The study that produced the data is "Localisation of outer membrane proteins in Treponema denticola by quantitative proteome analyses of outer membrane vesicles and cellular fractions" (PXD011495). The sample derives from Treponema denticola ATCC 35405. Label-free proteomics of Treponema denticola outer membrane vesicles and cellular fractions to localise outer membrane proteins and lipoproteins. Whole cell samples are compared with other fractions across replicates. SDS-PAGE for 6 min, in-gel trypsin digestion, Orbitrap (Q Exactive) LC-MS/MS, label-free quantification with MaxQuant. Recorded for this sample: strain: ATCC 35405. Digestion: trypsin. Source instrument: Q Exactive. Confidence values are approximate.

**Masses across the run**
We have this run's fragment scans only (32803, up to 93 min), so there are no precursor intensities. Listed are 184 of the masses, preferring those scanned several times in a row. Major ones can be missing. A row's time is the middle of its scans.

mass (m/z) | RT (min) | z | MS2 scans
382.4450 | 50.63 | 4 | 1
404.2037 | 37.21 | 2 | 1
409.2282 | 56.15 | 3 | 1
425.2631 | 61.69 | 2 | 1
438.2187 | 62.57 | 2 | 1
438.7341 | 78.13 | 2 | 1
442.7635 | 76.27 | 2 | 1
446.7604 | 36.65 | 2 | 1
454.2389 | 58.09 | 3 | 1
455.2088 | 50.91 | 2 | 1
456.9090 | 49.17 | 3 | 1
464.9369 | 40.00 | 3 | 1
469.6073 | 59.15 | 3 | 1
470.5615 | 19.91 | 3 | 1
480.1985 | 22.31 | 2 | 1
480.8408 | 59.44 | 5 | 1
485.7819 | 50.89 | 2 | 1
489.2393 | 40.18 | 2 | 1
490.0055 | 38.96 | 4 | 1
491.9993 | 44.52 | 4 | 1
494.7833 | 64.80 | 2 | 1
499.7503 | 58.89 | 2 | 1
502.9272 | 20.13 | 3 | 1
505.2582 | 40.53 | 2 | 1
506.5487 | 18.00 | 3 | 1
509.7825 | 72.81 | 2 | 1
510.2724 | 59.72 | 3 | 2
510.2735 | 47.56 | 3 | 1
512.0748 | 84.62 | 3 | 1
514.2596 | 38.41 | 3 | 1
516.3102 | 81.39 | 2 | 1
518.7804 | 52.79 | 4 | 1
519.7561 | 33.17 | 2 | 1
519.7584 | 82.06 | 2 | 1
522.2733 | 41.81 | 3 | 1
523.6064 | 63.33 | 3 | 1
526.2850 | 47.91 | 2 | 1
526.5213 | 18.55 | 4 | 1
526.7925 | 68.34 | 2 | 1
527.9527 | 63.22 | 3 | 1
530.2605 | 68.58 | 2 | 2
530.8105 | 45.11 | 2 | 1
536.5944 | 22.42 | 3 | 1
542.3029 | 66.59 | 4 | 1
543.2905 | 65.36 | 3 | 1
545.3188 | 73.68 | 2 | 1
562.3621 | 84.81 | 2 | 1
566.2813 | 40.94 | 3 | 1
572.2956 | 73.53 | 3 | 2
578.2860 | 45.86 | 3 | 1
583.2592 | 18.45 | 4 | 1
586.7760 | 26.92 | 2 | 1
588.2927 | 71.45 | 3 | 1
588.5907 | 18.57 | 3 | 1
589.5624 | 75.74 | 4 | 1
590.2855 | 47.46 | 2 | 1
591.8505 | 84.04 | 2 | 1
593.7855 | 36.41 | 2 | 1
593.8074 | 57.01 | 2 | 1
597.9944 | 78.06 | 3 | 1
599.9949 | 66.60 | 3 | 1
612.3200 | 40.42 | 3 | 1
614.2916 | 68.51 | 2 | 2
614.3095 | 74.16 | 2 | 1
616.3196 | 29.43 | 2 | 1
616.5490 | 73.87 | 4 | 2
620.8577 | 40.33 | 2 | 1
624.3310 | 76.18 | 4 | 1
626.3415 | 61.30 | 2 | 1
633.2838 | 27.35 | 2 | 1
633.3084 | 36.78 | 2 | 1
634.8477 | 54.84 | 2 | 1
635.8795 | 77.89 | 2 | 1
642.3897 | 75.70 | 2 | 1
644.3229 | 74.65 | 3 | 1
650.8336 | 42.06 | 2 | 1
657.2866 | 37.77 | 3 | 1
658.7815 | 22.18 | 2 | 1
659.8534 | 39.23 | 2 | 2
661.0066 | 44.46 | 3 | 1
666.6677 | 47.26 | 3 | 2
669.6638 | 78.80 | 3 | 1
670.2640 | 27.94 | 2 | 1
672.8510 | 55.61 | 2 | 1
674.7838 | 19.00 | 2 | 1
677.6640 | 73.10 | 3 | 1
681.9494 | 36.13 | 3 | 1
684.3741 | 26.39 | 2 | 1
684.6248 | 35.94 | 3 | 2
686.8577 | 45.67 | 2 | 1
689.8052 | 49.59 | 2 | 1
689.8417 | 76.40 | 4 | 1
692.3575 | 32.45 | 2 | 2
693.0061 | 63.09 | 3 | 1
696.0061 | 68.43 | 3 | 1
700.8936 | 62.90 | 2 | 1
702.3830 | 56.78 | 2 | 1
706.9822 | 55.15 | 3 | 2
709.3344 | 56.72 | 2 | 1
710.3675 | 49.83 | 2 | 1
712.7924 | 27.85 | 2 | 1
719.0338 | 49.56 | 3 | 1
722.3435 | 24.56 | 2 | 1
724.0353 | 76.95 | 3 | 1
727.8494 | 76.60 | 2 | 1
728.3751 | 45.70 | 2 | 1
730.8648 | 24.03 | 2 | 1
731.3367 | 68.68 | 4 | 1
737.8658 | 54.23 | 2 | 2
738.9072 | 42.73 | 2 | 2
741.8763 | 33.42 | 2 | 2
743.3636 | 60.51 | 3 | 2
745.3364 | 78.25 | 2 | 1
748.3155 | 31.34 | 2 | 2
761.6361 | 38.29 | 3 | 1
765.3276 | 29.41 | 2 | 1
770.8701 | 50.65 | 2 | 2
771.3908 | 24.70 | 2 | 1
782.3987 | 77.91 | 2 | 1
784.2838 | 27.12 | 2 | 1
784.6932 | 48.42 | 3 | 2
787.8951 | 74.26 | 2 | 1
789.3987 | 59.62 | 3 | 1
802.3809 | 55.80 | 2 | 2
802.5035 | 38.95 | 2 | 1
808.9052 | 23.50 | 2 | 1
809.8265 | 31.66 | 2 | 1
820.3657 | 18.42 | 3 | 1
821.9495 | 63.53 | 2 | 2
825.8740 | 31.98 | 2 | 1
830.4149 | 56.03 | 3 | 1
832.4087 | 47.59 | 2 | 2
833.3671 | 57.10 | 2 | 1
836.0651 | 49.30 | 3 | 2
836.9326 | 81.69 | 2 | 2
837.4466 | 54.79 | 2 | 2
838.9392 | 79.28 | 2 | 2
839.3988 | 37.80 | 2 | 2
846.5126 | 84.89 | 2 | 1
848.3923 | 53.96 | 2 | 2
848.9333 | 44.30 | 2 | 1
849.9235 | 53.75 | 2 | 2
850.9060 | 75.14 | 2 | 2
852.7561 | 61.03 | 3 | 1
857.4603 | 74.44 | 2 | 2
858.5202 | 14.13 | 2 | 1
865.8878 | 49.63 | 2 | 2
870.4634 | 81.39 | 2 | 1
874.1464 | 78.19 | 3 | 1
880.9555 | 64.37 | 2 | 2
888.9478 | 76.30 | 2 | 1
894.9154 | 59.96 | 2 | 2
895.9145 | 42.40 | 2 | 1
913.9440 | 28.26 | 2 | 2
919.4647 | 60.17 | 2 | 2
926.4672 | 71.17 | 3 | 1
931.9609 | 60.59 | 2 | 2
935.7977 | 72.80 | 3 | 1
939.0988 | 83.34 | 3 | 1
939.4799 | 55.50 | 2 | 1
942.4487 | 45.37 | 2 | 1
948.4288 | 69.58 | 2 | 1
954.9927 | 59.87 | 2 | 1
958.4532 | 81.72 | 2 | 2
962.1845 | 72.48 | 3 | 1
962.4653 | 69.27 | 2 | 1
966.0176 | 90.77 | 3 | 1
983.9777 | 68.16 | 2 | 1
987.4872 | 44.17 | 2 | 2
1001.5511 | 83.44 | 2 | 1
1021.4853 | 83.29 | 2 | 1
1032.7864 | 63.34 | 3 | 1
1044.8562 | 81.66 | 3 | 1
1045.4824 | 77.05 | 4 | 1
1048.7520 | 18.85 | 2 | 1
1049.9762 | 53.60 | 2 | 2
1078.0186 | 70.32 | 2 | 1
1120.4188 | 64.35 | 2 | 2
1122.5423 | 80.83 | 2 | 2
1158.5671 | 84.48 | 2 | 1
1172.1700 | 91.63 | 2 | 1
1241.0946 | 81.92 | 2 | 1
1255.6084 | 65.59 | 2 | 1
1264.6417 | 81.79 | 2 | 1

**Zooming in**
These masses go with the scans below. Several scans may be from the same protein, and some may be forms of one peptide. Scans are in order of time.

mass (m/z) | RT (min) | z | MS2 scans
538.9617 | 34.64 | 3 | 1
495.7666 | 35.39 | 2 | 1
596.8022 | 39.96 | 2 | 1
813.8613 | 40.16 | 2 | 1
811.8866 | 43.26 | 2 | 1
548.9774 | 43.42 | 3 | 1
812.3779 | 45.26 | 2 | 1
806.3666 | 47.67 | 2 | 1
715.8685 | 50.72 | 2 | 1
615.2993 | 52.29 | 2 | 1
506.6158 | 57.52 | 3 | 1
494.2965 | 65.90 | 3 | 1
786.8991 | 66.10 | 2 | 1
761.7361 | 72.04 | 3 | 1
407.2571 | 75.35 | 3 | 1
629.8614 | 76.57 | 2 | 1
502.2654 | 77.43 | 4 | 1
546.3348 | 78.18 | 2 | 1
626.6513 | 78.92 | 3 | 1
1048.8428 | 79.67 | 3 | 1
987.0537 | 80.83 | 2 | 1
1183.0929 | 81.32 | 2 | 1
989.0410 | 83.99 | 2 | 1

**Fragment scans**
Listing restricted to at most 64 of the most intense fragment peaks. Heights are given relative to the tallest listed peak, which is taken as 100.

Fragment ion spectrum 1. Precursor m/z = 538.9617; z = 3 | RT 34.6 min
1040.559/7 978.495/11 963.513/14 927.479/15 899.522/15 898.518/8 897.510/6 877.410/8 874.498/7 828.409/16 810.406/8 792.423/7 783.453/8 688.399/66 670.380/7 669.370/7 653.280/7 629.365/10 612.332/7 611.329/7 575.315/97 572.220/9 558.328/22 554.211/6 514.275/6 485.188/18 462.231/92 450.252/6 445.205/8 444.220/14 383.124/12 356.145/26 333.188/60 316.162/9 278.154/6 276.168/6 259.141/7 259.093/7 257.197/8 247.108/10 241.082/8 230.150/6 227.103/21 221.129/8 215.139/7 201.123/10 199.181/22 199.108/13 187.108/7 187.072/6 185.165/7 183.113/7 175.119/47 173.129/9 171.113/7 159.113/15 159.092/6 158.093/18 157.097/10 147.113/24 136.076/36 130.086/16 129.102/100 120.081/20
Peaks accounted for:
175.119,y1
276.168,y2
333.188,y3
462.231,y4
575.315,y5
688.399,y6
874.498,y8
257.197,b2
129.102,b2++
612.332,b5
828.409,b7
927.479,b8
1040.559,b9
158.093,y1-NH3
259.141,y2-NH3
316.162,y3-NH3
444.220,y4-H2O
445.205,y4-NH3
810.406,b7-H2O
159.113,internal-SV-CO
187.072,internal-EG
187.108,internal-SV
199.108,internal-PE-CO
227.103,internal-PE
241.082,internal-EE-H2O
259.093,internal-EE
356.145,internal-PEE
485.188,internal-PEEE
572.220,internal-PEEES
Peptide call: KKPEEESVLIEGTR - 99%

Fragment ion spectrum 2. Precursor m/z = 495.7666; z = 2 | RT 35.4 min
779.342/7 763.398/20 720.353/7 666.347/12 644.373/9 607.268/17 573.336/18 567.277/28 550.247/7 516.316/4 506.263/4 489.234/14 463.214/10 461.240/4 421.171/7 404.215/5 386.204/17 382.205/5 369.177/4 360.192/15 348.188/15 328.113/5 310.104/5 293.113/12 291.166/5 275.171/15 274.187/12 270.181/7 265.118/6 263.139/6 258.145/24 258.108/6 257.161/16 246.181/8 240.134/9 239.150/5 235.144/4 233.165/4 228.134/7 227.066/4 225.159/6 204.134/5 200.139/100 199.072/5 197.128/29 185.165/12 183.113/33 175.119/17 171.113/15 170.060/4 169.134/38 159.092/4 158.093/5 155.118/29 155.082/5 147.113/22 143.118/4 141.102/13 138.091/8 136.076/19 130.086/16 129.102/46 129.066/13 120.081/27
Peaks accounted for:
147.113,y1
275.171,y2
404.215,y3
567.277,y4
666.347,y5
763.398,y6
382.205,y6++
228.134,b2
129.102,y1-H2O
130.086,y1-NH3
257.161,y2-H2O
258.145,y2-NH3
386.204,y3-H2O
550.247,y4-NH3
200.139,a2
360.192,internal-PVY
421.171,internal-YEQ
489.234,internal-PVYE
136.076,Y immonium
Peptide call: NLPVYEQK - 99%

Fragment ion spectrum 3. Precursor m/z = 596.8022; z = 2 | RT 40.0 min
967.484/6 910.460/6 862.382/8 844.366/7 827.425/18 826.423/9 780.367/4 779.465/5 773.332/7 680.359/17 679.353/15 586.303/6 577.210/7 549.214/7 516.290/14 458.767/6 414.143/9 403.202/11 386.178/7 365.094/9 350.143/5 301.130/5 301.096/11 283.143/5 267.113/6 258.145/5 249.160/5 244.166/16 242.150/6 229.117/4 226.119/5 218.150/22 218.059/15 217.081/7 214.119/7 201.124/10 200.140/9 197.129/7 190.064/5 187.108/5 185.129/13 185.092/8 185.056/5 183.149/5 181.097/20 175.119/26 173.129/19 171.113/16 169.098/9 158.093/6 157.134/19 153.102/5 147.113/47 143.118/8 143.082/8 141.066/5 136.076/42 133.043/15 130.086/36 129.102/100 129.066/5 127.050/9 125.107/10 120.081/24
Peaks accounted for:
147.113,y1
218.150,y2
779.465,y7
458.767,y8++
414.143,b3
577.210,b4
862.382,b7
129.102,y1-H2O
130.086,y1-NH3
200.140,y2-H2O
201.124,y2-NH3
350.143,b3-CH4SO
773.332,b6-H2O
844.366,b7-H2O
549.214,a4
136.076,Y immonium
Peptide call: M[+15.9949]EHYLTAIAK - 90%
Probably co-isolated: C[+57.0215]GM[+15.9949]FYINNR [z=2] - y1 175.119, b2 218.059, b3 365.094, y3 403.202, y4 516.290, y5 679.353, y6 826.423

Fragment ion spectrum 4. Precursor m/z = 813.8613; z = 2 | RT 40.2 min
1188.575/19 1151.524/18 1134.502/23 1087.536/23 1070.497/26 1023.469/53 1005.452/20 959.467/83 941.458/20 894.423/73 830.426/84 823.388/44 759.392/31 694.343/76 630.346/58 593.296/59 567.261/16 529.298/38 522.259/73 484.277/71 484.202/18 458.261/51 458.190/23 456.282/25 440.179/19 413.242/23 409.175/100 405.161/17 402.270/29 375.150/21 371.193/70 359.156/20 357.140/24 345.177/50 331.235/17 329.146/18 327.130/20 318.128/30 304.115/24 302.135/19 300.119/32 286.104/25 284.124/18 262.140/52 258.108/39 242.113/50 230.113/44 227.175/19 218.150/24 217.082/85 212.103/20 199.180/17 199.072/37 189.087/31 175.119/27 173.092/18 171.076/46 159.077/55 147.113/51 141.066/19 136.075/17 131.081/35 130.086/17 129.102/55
Peaks accounted for:
147.113,y1
262.140,y2
409.175,y3
522.259,y4
593.296,y5
694.343,y6
823.388,y7
894.423,y8
1023.469,y9
1151.524,y10
159.077,b2
375.150,b4
129.102,y1-H2O
130.086,y1-NH3
345.177,y3-CH4SO
458.261,y4-CH4SO
529.298,y5-CH4SO
630.346,y6-CH4SO
759.392,y7-CH4SO
830.426,y8-CH4SO
959.467,y9-CH4SO
1005.452,y9-H2O
1134.502,y10-NH3
567.261,y10-H2O++
1188.575,y11-CH4SO
141.066,b2-H2O
242.113,b3-H2O
357.140,b4-H2O
458.190,b5-H2O
131.081,a2
284.124,internal-AET-H2O
286.104,internal-STD-H2O
300.119,internal-TDT-H2O
302.135,internal-AET
304.115,internal-STD
318.128,internal-TDT
329.146,internal-QEA
359.156,internal-TQE
405.161,internal-STDT
Peptide call: ASTDTQEAETALM[+15.9949]DK - 99%

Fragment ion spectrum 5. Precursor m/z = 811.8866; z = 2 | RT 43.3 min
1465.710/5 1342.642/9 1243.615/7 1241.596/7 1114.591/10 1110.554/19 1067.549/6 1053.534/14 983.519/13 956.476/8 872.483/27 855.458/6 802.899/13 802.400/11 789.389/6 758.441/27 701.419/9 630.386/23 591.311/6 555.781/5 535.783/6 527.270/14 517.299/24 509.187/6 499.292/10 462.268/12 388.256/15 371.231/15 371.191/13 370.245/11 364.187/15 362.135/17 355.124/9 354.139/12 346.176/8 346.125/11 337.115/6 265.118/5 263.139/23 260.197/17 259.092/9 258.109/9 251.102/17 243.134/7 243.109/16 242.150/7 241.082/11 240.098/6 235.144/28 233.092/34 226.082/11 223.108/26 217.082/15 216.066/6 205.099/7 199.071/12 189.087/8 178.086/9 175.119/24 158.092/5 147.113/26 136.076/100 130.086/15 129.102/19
Peaks accounted for:
147.113,y1
260.197,y2
388.256,y3
517.299,y4
630.386,y5
701.419,y6
758.441,y7
872.483,y8
1114.591,y10
251.102,b2
509.187,b4
129.102,y1-H2O
130.086,y1-NH3
370.245,y3-H2O
371.231,y3-NH3
499.292,y4-H2O
855.458,y8-NH3
983.519,y9-NH3
233.092,b2-H2O
362.135,b3-H2O
223.108,a2
189.087,internal-SE-CO
199.071,internal-SE-H2O
217.082,internal-SE
240.098,internal-EQ-H2O
241.082,internal-EE-H2O
242.150,internal-QL
243.109,internal-NQ
243.134,internal-LE
258.109,internal-EQ
259.092,internal-EE
346.125,internal-SEE
371.191,internal-LEQ
136.076,Y immonium
Peptide call: YSEENQNGALEQLK - 99%

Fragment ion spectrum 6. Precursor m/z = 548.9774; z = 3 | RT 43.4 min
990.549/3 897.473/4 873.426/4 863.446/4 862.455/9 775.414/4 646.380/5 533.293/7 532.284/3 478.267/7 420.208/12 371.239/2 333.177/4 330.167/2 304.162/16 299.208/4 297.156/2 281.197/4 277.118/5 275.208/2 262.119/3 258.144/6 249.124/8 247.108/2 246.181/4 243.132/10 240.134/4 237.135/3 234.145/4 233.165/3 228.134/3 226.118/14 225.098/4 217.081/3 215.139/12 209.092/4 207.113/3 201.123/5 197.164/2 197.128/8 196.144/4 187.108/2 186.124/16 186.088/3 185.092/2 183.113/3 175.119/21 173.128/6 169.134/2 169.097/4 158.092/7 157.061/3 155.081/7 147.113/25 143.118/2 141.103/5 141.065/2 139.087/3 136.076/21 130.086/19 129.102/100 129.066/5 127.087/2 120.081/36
Peaks accounted for:
147.113,y1
333.177,y3
420.208,y4
533.293,y5
646.380,y6
775.414,y7
862.455,y8
990.549,y9
186.124,b2
299.208,b3
129.102,y1-H2O
130.086,y1-NH3
258.144,y2-H2O
169.097,b2-NH3
281.197,b3-H2O
141.103,b3-H2O++
330.167,internal-SEL
Peptide call: GKIEINKSELLSGEK - 99%

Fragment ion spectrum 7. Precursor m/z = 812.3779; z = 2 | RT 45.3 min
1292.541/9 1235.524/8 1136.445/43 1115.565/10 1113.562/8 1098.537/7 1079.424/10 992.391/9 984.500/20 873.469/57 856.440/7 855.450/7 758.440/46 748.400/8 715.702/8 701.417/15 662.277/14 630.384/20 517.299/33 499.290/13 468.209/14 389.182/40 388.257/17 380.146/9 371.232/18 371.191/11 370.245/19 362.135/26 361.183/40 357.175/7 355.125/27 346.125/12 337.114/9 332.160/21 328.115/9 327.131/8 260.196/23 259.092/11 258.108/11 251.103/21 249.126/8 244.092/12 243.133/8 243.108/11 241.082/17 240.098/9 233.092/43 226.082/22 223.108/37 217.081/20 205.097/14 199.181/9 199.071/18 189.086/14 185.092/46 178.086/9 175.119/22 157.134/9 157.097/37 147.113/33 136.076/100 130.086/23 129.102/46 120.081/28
Against scan 5, this peptide measures about 0.98 Da heavier. Recurring here: scan 5's b2, y1, y2, y3, y4, y5, y6 and y7. Moved by the same mass: that scan's y8 to 873.469, y10 to 1115.565.
Peaks accounted for:
147.113,y1
260.196,y2
388.257,y3
517.299,y4
630.384,y5
701.417,y6
758.440,y7
873.469,y8
1115.565,y10
251.103,b2
380.146,b3
129.102,y1-H2O
130.086,y1-NH3
370.245,y3-H2O
371.232,y3-NH3
499.290,y4-H2O
855.450,y8-H2O
856.440,y8-NH3
984.500,y9-NH3
1098.537,y10-NH3
233.092,b2-H2O
362.135,b3-H2O
223.108,a2
189.086,internal-SE-CO
199.071,internal-SE-H2O
217.081,internal-SE
226.082,internal-EN-H2O
240.098,internal-EQ-H2O
241.082,internal-EE-H2O
243.108,internal-NQ
243.133,internal-LE
244.092,internal-EN
258.108,internal-EQ
259.092,internal-EE
328.115,internal-SEE-H2O
346.125,internal-SEE
357.175,internal-N[+0.9840]GAL
371.191,internal-LEQ
136.076,Y immonium
Peptide call: YSEENQN[+0.9840]GALEQLK - 99%

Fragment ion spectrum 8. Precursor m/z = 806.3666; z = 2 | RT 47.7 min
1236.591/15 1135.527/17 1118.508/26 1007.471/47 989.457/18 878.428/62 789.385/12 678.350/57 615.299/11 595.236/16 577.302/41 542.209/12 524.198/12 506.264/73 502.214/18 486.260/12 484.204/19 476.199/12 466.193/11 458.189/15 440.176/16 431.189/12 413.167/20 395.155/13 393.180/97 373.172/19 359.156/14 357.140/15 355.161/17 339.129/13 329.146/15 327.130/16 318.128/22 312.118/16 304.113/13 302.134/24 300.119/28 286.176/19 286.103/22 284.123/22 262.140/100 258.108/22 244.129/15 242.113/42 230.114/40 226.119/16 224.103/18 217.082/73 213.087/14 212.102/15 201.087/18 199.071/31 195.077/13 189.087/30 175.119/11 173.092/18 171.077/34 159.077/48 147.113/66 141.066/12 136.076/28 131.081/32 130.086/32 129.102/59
Peaks accounted for:
147.113,y1
262.140,y2
393.180,y3
506.264,y4
577.302,y5
678.350,y6
878.428,y8
1007.471,y9
1135.527,y10
159.077,b2
476.199,b5
129.102,y1-H2O
130.086,y1-NH3
244.129,y2-H2O
789.385,y7-H2O
989.457,y9-H2O
1118.508,y10-NH3
141.066,b2-H2O
242.113,b3-H2O
357.140,b4-H2O
458.189,b5-H2O
131.081,a2
171.077,internal-ST-H2O
173.092,internal-TA
189.087,internal-ST
199.071,internal-TD-H2O
201.087,internal-EA
212.102,internal-TQ-H2O
217.082,internal-TD
230.114,internal-TQ
258.108,internal-QE
284.123,internal-AET-H2O
286.103,internal-STD-H2O
286.176,internal-TAL
300.119,internal-TDT-H2O
302.134,internal-AET
304.113,internal-STD
318.128,internal-TDT
329.146,internal-QEA
359.156,internal-TQE
373.172,internal-AETA
Peptide call: ASTDTQEAETALMDK selected as M+1 - 99%

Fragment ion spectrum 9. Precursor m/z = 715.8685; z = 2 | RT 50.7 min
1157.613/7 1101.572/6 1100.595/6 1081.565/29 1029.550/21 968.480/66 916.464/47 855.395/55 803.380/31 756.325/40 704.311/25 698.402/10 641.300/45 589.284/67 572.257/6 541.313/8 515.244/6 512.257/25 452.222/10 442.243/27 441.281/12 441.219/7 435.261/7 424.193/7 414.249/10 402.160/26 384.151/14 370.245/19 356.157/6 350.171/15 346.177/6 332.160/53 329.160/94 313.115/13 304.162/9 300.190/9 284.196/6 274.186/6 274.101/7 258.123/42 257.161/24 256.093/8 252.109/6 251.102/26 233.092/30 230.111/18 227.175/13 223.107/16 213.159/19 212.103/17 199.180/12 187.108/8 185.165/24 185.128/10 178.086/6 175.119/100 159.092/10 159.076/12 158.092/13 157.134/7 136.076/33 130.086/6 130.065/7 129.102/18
Peaks accounted for:
175.119,y1
304.162,y2
441.219,y3
512.257,y4
641.300,y5
756.325,y6
855.395,y7
968.480,y8
1081.565,y9
251.102,b2
350.171,b3
158.092,y1-NH3
424.193,y3-NH3
233.092,b2-H2O
332.160,b3-H2O
223.107,a2
185.165,internal-VI-CO
187.108,internal-SV
199.180,internal-IL-CO
213.159,internal-VI
227.175,internal-IL
300.190,internal-SVI
136.076,Y immonium
Peptide call: YSVILVDEAHER - 99%

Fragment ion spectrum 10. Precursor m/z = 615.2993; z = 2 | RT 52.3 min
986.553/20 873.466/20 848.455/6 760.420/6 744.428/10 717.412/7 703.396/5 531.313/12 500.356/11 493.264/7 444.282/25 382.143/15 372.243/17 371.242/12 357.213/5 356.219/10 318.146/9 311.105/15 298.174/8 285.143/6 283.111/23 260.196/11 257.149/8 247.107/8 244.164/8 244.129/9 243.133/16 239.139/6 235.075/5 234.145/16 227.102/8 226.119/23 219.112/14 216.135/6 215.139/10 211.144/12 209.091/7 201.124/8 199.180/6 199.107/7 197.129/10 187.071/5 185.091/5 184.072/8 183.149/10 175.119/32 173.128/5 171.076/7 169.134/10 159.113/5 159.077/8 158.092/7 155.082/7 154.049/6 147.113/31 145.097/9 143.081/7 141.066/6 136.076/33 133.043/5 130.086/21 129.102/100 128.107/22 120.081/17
Peaks accounted for:
147.113,y1
234.145,y2
444.282,y4
531.313,y5
717.412,y7
848.455,y8
311.105,b2
382.143,b3
129.102,y1-H2O
130.086,y1-NH3
216.135,y2-H2O
247.107,b2-CH4SO
318.146,b3-CH4SO
283.111,a2
298.174,internal-SPL
136.076,Y immonium
Peptide call: M[+15.9949]YAMSVSPLSK - 99%

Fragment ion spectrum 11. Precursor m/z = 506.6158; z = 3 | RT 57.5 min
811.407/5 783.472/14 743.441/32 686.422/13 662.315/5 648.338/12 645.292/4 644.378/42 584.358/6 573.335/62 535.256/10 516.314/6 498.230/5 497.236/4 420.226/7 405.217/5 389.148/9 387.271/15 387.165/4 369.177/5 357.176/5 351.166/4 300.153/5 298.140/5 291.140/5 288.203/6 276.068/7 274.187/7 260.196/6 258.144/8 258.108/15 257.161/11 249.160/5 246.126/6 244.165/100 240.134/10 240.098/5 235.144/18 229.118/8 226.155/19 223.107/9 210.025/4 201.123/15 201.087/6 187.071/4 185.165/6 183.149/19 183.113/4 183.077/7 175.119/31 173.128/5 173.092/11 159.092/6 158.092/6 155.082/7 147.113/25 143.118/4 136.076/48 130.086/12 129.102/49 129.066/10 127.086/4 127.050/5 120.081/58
Peaks accounted for:
175.119,y1
274.187,y2
387.271,y3
516.314,y4
573.335,y5
644.378,y6
743.441,y7
258.144,b2
662.315,b5
158.092,y1-NH3
257.161,y2-NH3
240.134,b2-H2O
369.177,b3-H2O
497.236,b4-H2O
645.292,b5-NH3
240.098,internal-AGE-H2O
258.108,internal-AGE
300.153,internal-GEI
357.176,internal-VAGE
120.081,F immonium
Peptide call: EKEQFIVAGEIVR - 99%

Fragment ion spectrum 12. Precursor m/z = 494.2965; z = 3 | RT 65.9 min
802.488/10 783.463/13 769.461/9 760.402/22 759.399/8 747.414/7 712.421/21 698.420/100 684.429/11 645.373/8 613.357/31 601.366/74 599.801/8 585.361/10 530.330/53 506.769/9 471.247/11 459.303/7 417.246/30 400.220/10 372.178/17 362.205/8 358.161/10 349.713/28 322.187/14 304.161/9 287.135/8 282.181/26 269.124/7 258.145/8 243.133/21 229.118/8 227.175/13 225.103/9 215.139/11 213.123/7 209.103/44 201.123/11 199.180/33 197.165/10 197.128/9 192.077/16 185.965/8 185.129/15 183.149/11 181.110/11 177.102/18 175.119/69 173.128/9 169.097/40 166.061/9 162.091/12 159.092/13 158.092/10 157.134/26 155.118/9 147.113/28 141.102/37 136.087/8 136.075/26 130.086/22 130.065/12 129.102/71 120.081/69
Peaks accounted for:
175.119,y1
304.161,y2
417.246,y3
530.330,y4
601.366,y5
698.420,y6
349.713,y6++
769.461,y7
613.357,b5
712.421,b6
783.463,b7
158.092,y1-NH3
287.135,y2-NH3
400.220,y3-NH3
645.373,b12-NH3++
585.361,a5
684.429,a6
282.181,internal-PAL
358.161,internal-EEV
372.178,internal-IEE
471.247,internal-IEEV
Peptide call: KIIEEVAPALLER - 99%

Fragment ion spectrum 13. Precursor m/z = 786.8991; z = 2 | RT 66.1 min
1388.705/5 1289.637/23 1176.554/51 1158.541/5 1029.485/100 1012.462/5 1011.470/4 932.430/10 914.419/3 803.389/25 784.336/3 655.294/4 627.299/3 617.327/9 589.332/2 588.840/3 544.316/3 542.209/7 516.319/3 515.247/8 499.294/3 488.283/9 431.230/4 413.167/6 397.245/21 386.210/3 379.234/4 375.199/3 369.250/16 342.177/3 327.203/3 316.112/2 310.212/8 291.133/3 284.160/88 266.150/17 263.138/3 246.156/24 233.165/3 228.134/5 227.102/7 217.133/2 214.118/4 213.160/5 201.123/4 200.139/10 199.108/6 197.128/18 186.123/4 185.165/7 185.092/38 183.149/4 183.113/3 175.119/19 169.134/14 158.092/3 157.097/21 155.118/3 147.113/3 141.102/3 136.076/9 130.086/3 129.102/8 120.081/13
Peaks accounted for:
175.119,y1
246.156,y2
375.199,y3
488.283,y4
617.327,y5
803.389,y7
932.430,y8
1029.485,y9
515.247,y9++
1176.554,y10
1289.637,y11
1388.705,y12
185.092,b2
284.160,b3
397.245,b4
544.316,b5
158.092,y1-NH3
914.419,y8-H2O
1011.470,y9-H2O
1012.462,y9-NH3
1158.541,y10-H2O
266.150,b3-H2O
379.234,b4-H2O
157.097,a2
369.250,a4
516.319,a5
169.134,internal-PV-CO
185.165,internal-VI-CO
197.128,internal-PV
199.108,internal-PE-CO
213.160,internal-VI
227.102,internal-PE
310.212,internal-PVI
316.112,internal-EGE
413.167,internal-PEGE
542.209,internal-PEGEE
655.294,internal-PEGEEI
120.081,F immonium
Peptide call: SPVIFPEGEEIEAR - 99%

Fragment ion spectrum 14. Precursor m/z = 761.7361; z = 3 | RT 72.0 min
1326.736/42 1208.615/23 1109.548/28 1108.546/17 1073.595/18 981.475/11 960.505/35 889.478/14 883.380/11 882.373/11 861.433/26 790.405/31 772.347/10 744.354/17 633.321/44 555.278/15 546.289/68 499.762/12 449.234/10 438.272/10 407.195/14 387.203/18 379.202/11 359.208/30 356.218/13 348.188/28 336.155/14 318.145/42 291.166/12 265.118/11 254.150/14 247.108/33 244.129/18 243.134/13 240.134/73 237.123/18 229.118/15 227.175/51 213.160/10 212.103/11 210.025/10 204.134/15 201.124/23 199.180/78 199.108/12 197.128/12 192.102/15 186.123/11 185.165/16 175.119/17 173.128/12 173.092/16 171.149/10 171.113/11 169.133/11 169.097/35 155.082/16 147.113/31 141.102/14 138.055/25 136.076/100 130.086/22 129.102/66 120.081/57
Peaks accounted for:
147.113,y1
204.134,y2
291.166,y3
348.188,y4
449.234,y5
546.289,y6
633.321,y7
861.433,y9
960.505,y10
1073.595,y11
227.175,b2
356.218,b3
981.475,b8
1109.548,b9
555.278,b9++
1208.615,b10
129.102,y1-H2O
130.086,y1-NH3
186.123,y2-H2O
744.354,y8-H2O
199.180,a2
Peptide call: ILEMLEHN[+0.9840]QVIVVESPTGSGK selected as M+2 - 70%; ILEMLEHNQVIVVESPTGSGK selected as M+3 - 15%
The 1 Da shift has two readings: isotope or deamidation.

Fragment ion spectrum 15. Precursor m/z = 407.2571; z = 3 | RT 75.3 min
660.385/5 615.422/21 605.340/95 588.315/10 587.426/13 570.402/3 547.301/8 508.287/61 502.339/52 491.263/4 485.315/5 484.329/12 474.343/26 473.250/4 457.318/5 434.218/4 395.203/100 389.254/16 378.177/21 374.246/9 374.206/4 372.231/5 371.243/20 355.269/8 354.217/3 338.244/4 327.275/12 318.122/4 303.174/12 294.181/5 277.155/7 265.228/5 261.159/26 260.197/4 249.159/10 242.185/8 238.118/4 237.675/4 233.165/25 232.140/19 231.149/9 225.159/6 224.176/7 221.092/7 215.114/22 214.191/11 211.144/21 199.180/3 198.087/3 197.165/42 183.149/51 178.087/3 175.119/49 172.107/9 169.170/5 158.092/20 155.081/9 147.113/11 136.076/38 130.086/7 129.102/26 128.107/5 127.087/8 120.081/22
Peaks accounted for:
175.119,y1
232.140,y2
395.203,y3
508.287,y4
605.340,y5
303.174,y5++
242.185,b2
389.254,b3
502.339,b4
615.422,b5
158.092,y1-NH3
215.114,y2-NH3
378.177,y3-NH3
491.263,y4-NH3
588.315,y5-NH3
224.176,b2-H2O
225.159,b2-NH3
371.243,b3-H2O
372.231,b3-NH3
484.329,b4-H2O
485.315,b4-NH3
214.191,a2
474.343,a4
587.426,a5
183.149,internal-LP-CO
211.144,internal-LP
221.092,internal-YG
233.165,internal-LF-CO
249.159,internal-LY-CO
261.159,internal-LF
277.155,internal-LY
374.206,internal-PLY
374.246,internal-LFI
120.081,F immonium
136.076,Y immonium
Peptide call: KLFILPLYGR - 99%

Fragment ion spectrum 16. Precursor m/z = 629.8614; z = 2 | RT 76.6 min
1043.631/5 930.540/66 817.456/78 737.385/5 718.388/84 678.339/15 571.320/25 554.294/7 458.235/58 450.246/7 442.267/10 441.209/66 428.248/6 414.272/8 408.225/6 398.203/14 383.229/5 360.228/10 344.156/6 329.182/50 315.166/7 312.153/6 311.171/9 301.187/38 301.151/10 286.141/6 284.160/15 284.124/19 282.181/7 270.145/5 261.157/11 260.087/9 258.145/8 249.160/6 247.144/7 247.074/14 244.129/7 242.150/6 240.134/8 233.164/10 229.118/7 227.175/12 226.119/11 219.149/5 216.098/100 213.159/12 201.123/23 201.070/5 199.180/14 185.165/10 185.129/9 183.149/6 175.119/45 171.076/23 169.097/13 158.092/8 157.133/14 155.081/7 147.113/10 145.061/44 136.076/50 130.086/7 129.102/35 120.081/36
Peaks accounted for:
175.119,y1
458.235,y4
571.320,y5
718.388,y6
817.456,y7
930.540,y8
1043.631,y9
145.061,b2
216.098,b3
329.182,b4
442.267,b5
158.092,y1-NH3
344.156,y3-NH3
441.209,y4-NH3
554.294,y5-NH3
311.171,b4-H2O
301.187,a4
414.272,a5
155.081,internal-PG
157.133,internal-AI-CO
185.129,internal-AI
185.165,internal-LV-CO
199.180,internal-IL-CO
213.159,internal-LV
219.149,internal-VF-CO
227.175,internal-IL
233.164,internal-FL-CO
242.150,internal-GAI
247.144,internal-VF
261.157,internal-FL
284.124,internal-PGE
360.228,internal-LVF
120.081,F immonium
Peptide call: SGAILVFLPGER - 99%

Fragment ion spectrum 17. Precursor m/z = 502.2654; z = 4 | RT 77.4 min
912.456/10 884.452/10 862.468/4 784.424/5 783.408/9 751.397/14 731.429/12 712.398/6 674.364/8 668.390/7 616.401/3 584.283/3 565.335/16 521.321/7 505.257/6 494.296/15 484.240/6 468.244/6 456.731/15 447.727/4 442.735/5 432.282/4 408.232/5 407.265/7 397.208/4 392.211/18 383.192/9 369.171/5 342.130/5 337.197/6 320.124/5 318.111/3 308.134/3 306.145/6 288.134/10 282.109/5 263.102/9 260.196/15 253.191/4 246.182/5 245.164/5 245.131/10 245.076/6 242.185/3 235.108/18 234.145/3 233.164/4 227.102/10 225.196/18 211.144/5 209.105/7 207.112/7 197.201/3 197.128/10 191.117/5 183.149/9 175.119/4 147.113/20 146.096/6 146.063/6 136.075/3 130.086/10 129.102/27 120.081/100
Peaks accounted for:
147.113,y1
260.196,y2
407.265,y3
494.296,y4
565.335,y5
712.398,y6
884.452,y8
442.735,y8++
337.197,b3
408.232,b4
521.321,b5
668.390,b6
783.408,b7
392.211,b7++
912.456,b8
456.731,b8++
505.257,b9++
129.102,y1-H2O
130.086,y1-NH3
242.185,y2-H2O
447.727,b8-H2O++
183.149,internal-PL-CO
207.112,internal-SF-CO
211.144,internal-PL
227.102,internal-EP
235.108,internal-SF
245.076,internal-DE
263.102,internal-FD
288.134,internal-FAS-H2O
306.145,internal-FAS
320.124,internal-GDF
342.130,internal-DEP
383.192,internal-PLGD
397.208,internal-EPLG
120.081,F immonium
Peptide call: KAHALFDEPLGDFASFLK - 99%

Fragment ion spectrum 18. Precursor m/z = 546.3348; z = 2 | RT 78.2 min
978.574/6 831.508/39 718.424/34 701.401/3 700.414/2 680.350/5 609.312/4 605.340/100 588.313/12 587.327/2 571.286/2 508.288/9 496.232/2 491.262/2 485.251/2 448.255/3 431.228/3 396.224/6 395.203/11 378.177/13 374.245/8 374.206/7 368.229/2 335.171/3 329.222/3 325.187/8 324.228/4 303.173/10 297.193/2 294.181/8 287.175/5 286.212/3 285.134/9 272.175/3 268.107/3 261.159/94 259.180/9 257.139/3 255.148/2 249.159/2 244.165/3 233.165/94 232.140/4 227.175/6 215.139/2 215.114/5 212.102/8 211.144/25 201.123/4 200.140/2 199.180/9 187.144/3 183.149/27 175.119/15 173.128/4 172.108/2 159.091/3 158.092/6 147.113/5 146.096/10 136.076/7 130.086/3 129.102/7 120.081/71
Relative to scan 15, the neutral mass is about 128.09 Da lighter. Recurring here: that scan's y1, y2, y3, y4, y5 and y5++. Shifted by that mass: that scan's b3 to 261.159 (b2 here), b4 to 374.245 (b3 here).
Peaks accounted for:
175.119,y1
232.140,y2
395.203,y3
508.288,y4
605.340,y5
303.173,y5++
718.424,y6
831.508,y7
978.574,y8
261.159,b2
374.245,b3
158.092,y1-NH3
215.114,y2-NH3
378.177,y3-NH3
491.262,y4-NH3
588.313,y5-NH3
701.401,y6-NH3
233.165,a2
183.149,internal-LP-CO
199.180,internal-IL-CO
211.144,internal-LP
227.175,internal-IL
324.228,internal-ILP
374.206,internal-PLY
431.228,internal-PLYG
120.081,F immonium
136.076,Y immonium
Peptide call: LFILPLYGR - 99%

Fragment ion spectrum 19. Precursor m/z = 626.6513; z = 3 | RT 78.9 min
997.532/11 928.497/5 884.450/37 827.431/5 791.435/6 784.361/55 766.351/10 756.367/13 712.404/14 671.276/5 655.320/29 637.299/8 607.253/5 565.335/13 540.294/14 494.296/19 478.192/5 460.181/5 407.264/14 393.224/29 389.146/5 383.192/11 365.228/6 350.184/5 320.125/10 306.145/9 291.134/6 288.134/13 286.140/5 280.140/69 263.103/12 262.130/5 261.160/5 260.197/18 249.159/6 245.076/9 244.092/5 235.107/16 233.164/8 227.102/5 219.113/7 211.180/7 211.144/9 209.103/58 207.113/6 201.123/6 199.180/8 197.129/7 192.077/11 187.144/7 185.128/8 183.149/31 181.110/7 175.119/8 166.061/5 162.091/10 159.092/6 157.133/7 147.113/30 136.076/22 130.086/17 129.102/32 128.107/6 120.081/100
Compared with scan 17, this peptide measures about 128.10 Da lighter. Shared peaks include that scan's y1, y2, y3, y4, y5, y6 and y8. Moved by the same mass: scan 17's b5 to 393.224 (b4 here), b6 to 540.294 (b5 here), b7 to 655.320 (b6 here), b8 to 784.361 (b7 here).
Peaks accounted for:
147.113,y1
260.197,y2
407.264,y3
494.296,y4
565.335,y5
712.404,y6
827.431,y7
884.450,y8
997.532,y9
209.103,b2
280.140,b3
393.224,b4
540.294,b5
655.320,b6
784.361,b7
129.102,y1-H2O
130.086,y1-NH3
262.130,b3-H2O
766.351,b7-H2O
181.110,a2
365.228,a4
756.367,a7
157.133,internal-AL-CO
183.149,internal-PL-CO
185.128,internal-AL
207.113,internal-SF-CO
211.144,internal-PL
219.113,internal-FA
227.102,internal-EP
233.164,internal-LF-CO
235.107,internal-SF
245.076,internal-DE
261.160,internal-LF
263.103,internal-FD
286.140,internal-LGD
288.134,internal-FAS-H2O
306.145,internal-FAS
320.125,internal-GDF
383.192,internal-PLGD
120.081,F immonium
Peptide call: AHALFDEPLGDFASFLK - 99%

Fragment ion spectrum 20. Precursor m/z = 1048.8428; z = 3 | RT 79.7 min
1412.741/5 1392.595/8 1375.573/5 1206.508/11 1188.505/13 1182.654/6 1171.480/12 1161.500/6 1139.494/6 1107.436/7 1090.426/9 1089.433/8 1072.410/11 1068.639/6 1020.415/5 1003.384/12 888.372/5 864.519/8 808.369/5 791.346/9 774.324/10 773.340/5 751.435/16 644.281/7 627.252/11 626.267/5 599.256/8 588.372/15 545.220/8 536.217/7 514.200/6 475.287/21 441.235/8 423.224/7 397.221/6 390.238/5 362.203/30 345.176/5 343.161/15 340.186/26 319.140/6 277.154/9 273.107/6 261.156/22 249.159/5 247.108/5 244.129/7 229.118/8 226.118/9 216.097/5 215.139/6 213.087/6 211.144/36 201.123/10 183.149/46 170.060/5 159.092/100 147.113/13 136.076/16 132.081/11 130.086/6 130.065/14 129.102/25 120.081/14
Peaks accounted for: no ion series assigned
Peptide call: none found

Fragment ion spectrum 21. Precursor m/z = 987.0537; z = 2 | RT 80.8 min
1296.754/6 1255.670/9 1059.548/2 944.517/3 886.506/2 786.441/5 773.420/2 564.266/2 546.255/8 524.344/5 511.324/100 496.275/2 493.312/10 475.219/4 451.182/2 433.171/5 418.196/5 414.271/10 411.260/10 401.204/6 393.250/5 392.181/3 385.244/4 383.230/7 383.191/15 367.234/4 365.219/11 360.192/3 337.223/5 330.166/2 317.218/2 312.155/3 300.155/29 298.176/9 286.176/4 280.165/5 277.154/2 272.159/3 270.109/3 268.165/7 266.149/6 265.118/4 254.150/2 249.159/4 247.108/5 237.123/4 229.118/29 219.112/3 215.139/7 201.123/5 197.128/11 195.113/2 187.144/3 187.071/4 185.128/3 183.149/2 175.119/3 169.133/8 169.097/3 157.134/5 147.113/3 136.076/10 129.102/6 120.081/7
Peaks accounted for:
147.113,y1
317.218,y3
414.271,y4
511.324,y5
773.420,y7
886.506,y8
1296.754,y12
229.118,b2
300.155,b3
129.102,y1-H2O
496.275,b5-H2O
201.123,a2
272.159,a3
157.134,internal-AI-CO
169.097,internal-PA
169.133,internal-PV-CO
185.128,internal-AI
187.071,internal-DA
187.144,internal-IT-CO
195.113,internal-PP
197.128,internal-PV
215.139,internal-IT
237.123,internal-TY-CO
247.108,internal-TY-H2O
265.118,internal-TY
266.149,internal-PPA
268.165,internal-PAV
280.165,internal-PVT-H2O
286.176,internal-AIT
298.176,internal-PVT
360.192,internal-YPV
365.219,internal-PPAV
401.204,internal-DAIT
411.260,internal-PVTL
524.344,internal-PVTLI
120.081,F immonium
136.076,Y immonium
Peptide call: IDAITYPVTLIFDPPAVK - 90%; IDATIYPVTLIFDPPAVK - 10%
The order of two neighbouring residues is in doubt.

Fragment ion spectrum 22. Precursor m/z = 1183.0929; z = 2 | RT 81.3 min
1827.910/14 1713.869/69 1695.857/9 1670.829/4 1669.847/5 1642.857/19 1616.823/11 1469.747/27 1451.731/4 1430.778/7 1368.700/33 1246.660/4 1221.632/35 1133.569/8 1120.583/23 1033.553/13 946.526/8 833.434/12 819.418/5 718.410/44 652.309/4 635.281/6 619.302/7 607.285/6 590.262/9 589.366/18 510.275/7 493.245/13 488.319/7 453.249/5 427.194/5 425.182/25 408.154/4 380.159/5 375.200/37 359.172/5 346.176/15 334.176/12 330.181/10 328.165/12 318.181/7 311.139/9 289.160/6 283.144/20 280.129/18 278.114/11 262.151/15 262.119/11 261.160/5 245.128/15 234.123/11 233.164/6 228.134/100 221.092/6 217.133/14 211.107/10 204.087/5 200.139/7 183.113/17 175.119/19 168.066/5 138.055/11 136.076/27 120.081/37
Peaks accounted for:
175.119,y1
262.151,y2
488.319,y4
589.366,y5
718.410,y6
833.434,y7
946.526,y8
1033.553,y9
1120.583,y10
1221.632,y11
1368.700,y12
1469.747,y13
1616.823,y14
1713.869,y15
1827.910,y16
228.134,b2
375.200,b3
652.309,b5
245.128,y2-NH3
1451.731,y13-H2O
1695.857,y15-H2O
211.107,b2-NH3
635.281,b5-NH3
200.139,a2
234.123,internal-NF-CO
262.119,internal-NF
278.114,internal-YN
283.144,internal-FY-CO
311.139,internal-FY
328.165,internal-PFT-H2O
346.176,internal-PFT
359.172,internal-NPF
425.182,internal-NFY
493.245,internal-PFTF
120.081,F immonium
136.076,Y immonium
Peptide call: LNFYNPFTFTSSLDETLISR - 99%

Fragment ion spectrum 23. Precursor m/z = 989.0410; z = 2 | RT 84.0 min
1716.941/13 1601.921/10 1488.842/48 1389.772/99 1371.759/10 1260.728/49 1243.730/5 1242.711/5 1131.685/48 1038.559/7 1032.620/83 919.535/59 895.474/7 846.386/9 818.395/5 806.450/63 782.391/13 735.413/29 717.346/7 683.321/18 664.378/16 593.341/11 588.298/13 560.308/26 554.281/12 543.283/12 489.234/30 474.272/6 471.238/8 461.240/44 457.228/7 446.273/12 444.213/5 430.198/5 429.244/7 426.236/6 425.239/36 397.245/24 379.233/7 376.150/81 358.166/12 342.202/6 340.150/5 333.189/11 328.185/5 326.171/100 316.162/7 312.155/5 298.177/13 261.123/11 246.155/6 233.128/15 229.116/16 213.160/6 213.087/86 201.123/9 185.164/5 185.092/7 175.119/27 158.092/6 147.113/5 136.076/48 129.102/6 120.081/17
Peaks accounted for:
175.119,y1
246.155,y2
333.189,y3
446.273,y4
593.341,y5
664.378,y6
735.413,y7
806.450,y8
919.535,y9
1032.620,y10
1131.685,y11
1260.728,y12
1389.772,y13
1488.842,y14
1601.921,y15
1716.941,y16
261.123,b2
376.150,b3
489.234,b4
588.298,b5
717.346,b6
846.386,b7
158.092,y1-NH3
316.162,y3-NH3
429.244,y4-NH3
1242.711,y12-H2O
1371.759,y13-H2O
233.128,a2
461.240,a4
560.308,a5
818.395,a7
185.092,internal-PD-CO
185.164,internal-LV-CO
201.123,internal-LS
213.087,internal-PD
213.160,internal-LV
229.116,internal-DL
326.171,internal-PDL
328.185,internal-DLV
342.202,internal-LVE
425.239,internal-PDLV
457.228,internal-DLVE
554.281,internal-PDLVE
683.321,internal-PDLVEE
120.081,F immonium
136.076,Y immonium
Peptide call: YPDLVEEVLIAAAFLSAR - 99%

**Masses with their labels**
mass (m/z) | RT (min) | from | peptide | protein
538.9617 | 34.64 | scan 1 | KKPEEESVLIEGTR | ATP-dependent helicase HrpA, putative (Q73M56)
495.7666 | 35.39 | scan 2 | NLPVYEQK | ATP-dependent helicase HrpA, putative (Q73M56)
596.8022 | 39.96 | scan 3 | M[+15.9949]EHYLTAIAK | ATP-dependent helicase HrpA, putative (Q73M56)
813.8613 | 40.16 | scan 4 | ASTDTQEAETALM[+15.9949]DK | ATP-dependent helicase HrpA, putative (Q73M56)
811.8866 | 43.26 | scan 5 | YSEENQNGALEQLK | ATP-dependent helicase HrpA, putative (Q73M56)
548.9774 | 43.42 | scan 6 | GKIEINKSELLSGEK | ATP-dependent helicase HrpA, putative (Q73M56)
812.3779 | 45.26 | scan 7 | YSEENQN[+0.9840]GALEQLK | ATP-dependent helicase HrpA, putative (Q73M56)
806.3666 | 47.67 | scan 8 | ASTDTQEAETALMDK selected as M+1 | ATP-dependent helicase HrpA, putative (Q73M56)
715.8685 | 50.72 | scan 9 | YSVILVDEAHER | ATP-dependent helicase HrpA, putative (Q73M56)
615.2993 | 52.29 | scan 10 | M[+15.9949]YAMSVSPLSK | ATP-dependent helicase HrpA, putative (Q73M56)
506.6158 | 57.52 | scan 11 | EKEQFIVAGEIVR | ATP-dependent helicase HrpA, putative (Q73M56)
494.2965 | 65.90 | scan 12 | KIIEEVAPALLER | ATP-dependent helicase HrpA, putative (Q73M56)
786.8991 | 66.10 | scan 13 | SPVIFPEGEEIEAR | ATP-dependent helicase HrpA, putative (Q73M56)
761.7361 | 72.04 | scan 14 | ILEMLEHN[+0.9840]QVIVVESPTGSGK selected as M+2 (uncertain) | ATP-dependent helicase HrpA, putative (Q73M56)
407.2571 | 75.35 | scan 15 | KLFILPLYGR | ATP-dependent helicase HrpA, putative (Q73M56)
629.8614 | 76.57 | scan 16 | SGAILVFLPGER | ATP-dependent helicase HrpA, putative (Q73M56)
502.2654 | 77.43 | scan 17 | KAHALFDEPLGDFASFLK | ATP-dependent helicase HrpA, putative (Q73M56)
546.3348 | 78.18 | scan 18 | LFILPLYGR | ATP-dependent helicase HrpA, putative (Q73M56)
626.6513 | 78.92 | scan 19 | AHALFDEPLGDFASFLK | ATP-dependent helicase HrpA, putative (Q73M56)
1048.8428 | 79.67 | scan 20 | no label | -
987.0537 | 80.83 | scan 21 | IDAITYPVTLIFDPPAVK | ATP-dependent helicase HrpA, putative (Q73M56)
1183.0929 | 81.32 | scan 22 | LNFYNPFTFTSSLDETLISR | ATP-dependent helicase HrpA, putative (Q73M56)
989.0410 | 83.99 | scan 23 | YPDLVEEVLIAAAFLSAR | ATP-dependent helicase HrpA, putative (Q73M56)

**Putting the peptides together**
- Scans 1, 2, 3, 4, 5, 6, 7, 8, 9, 10, 11, 12, 13, 14, 15, 16, 17, 18, 19, 21, 22 and 23: 20 peptides of ATP-dependent helicase HrpA, putative (TDE_1654, Q73M56). These scans cover residues 30-37, 40-60, 145-156, 203-235, 249-260, 277-286, 333-352, 470-519, 571-580, 614-626, 630-653, 674-687, 717-730 and 734-748 of its 870 residues.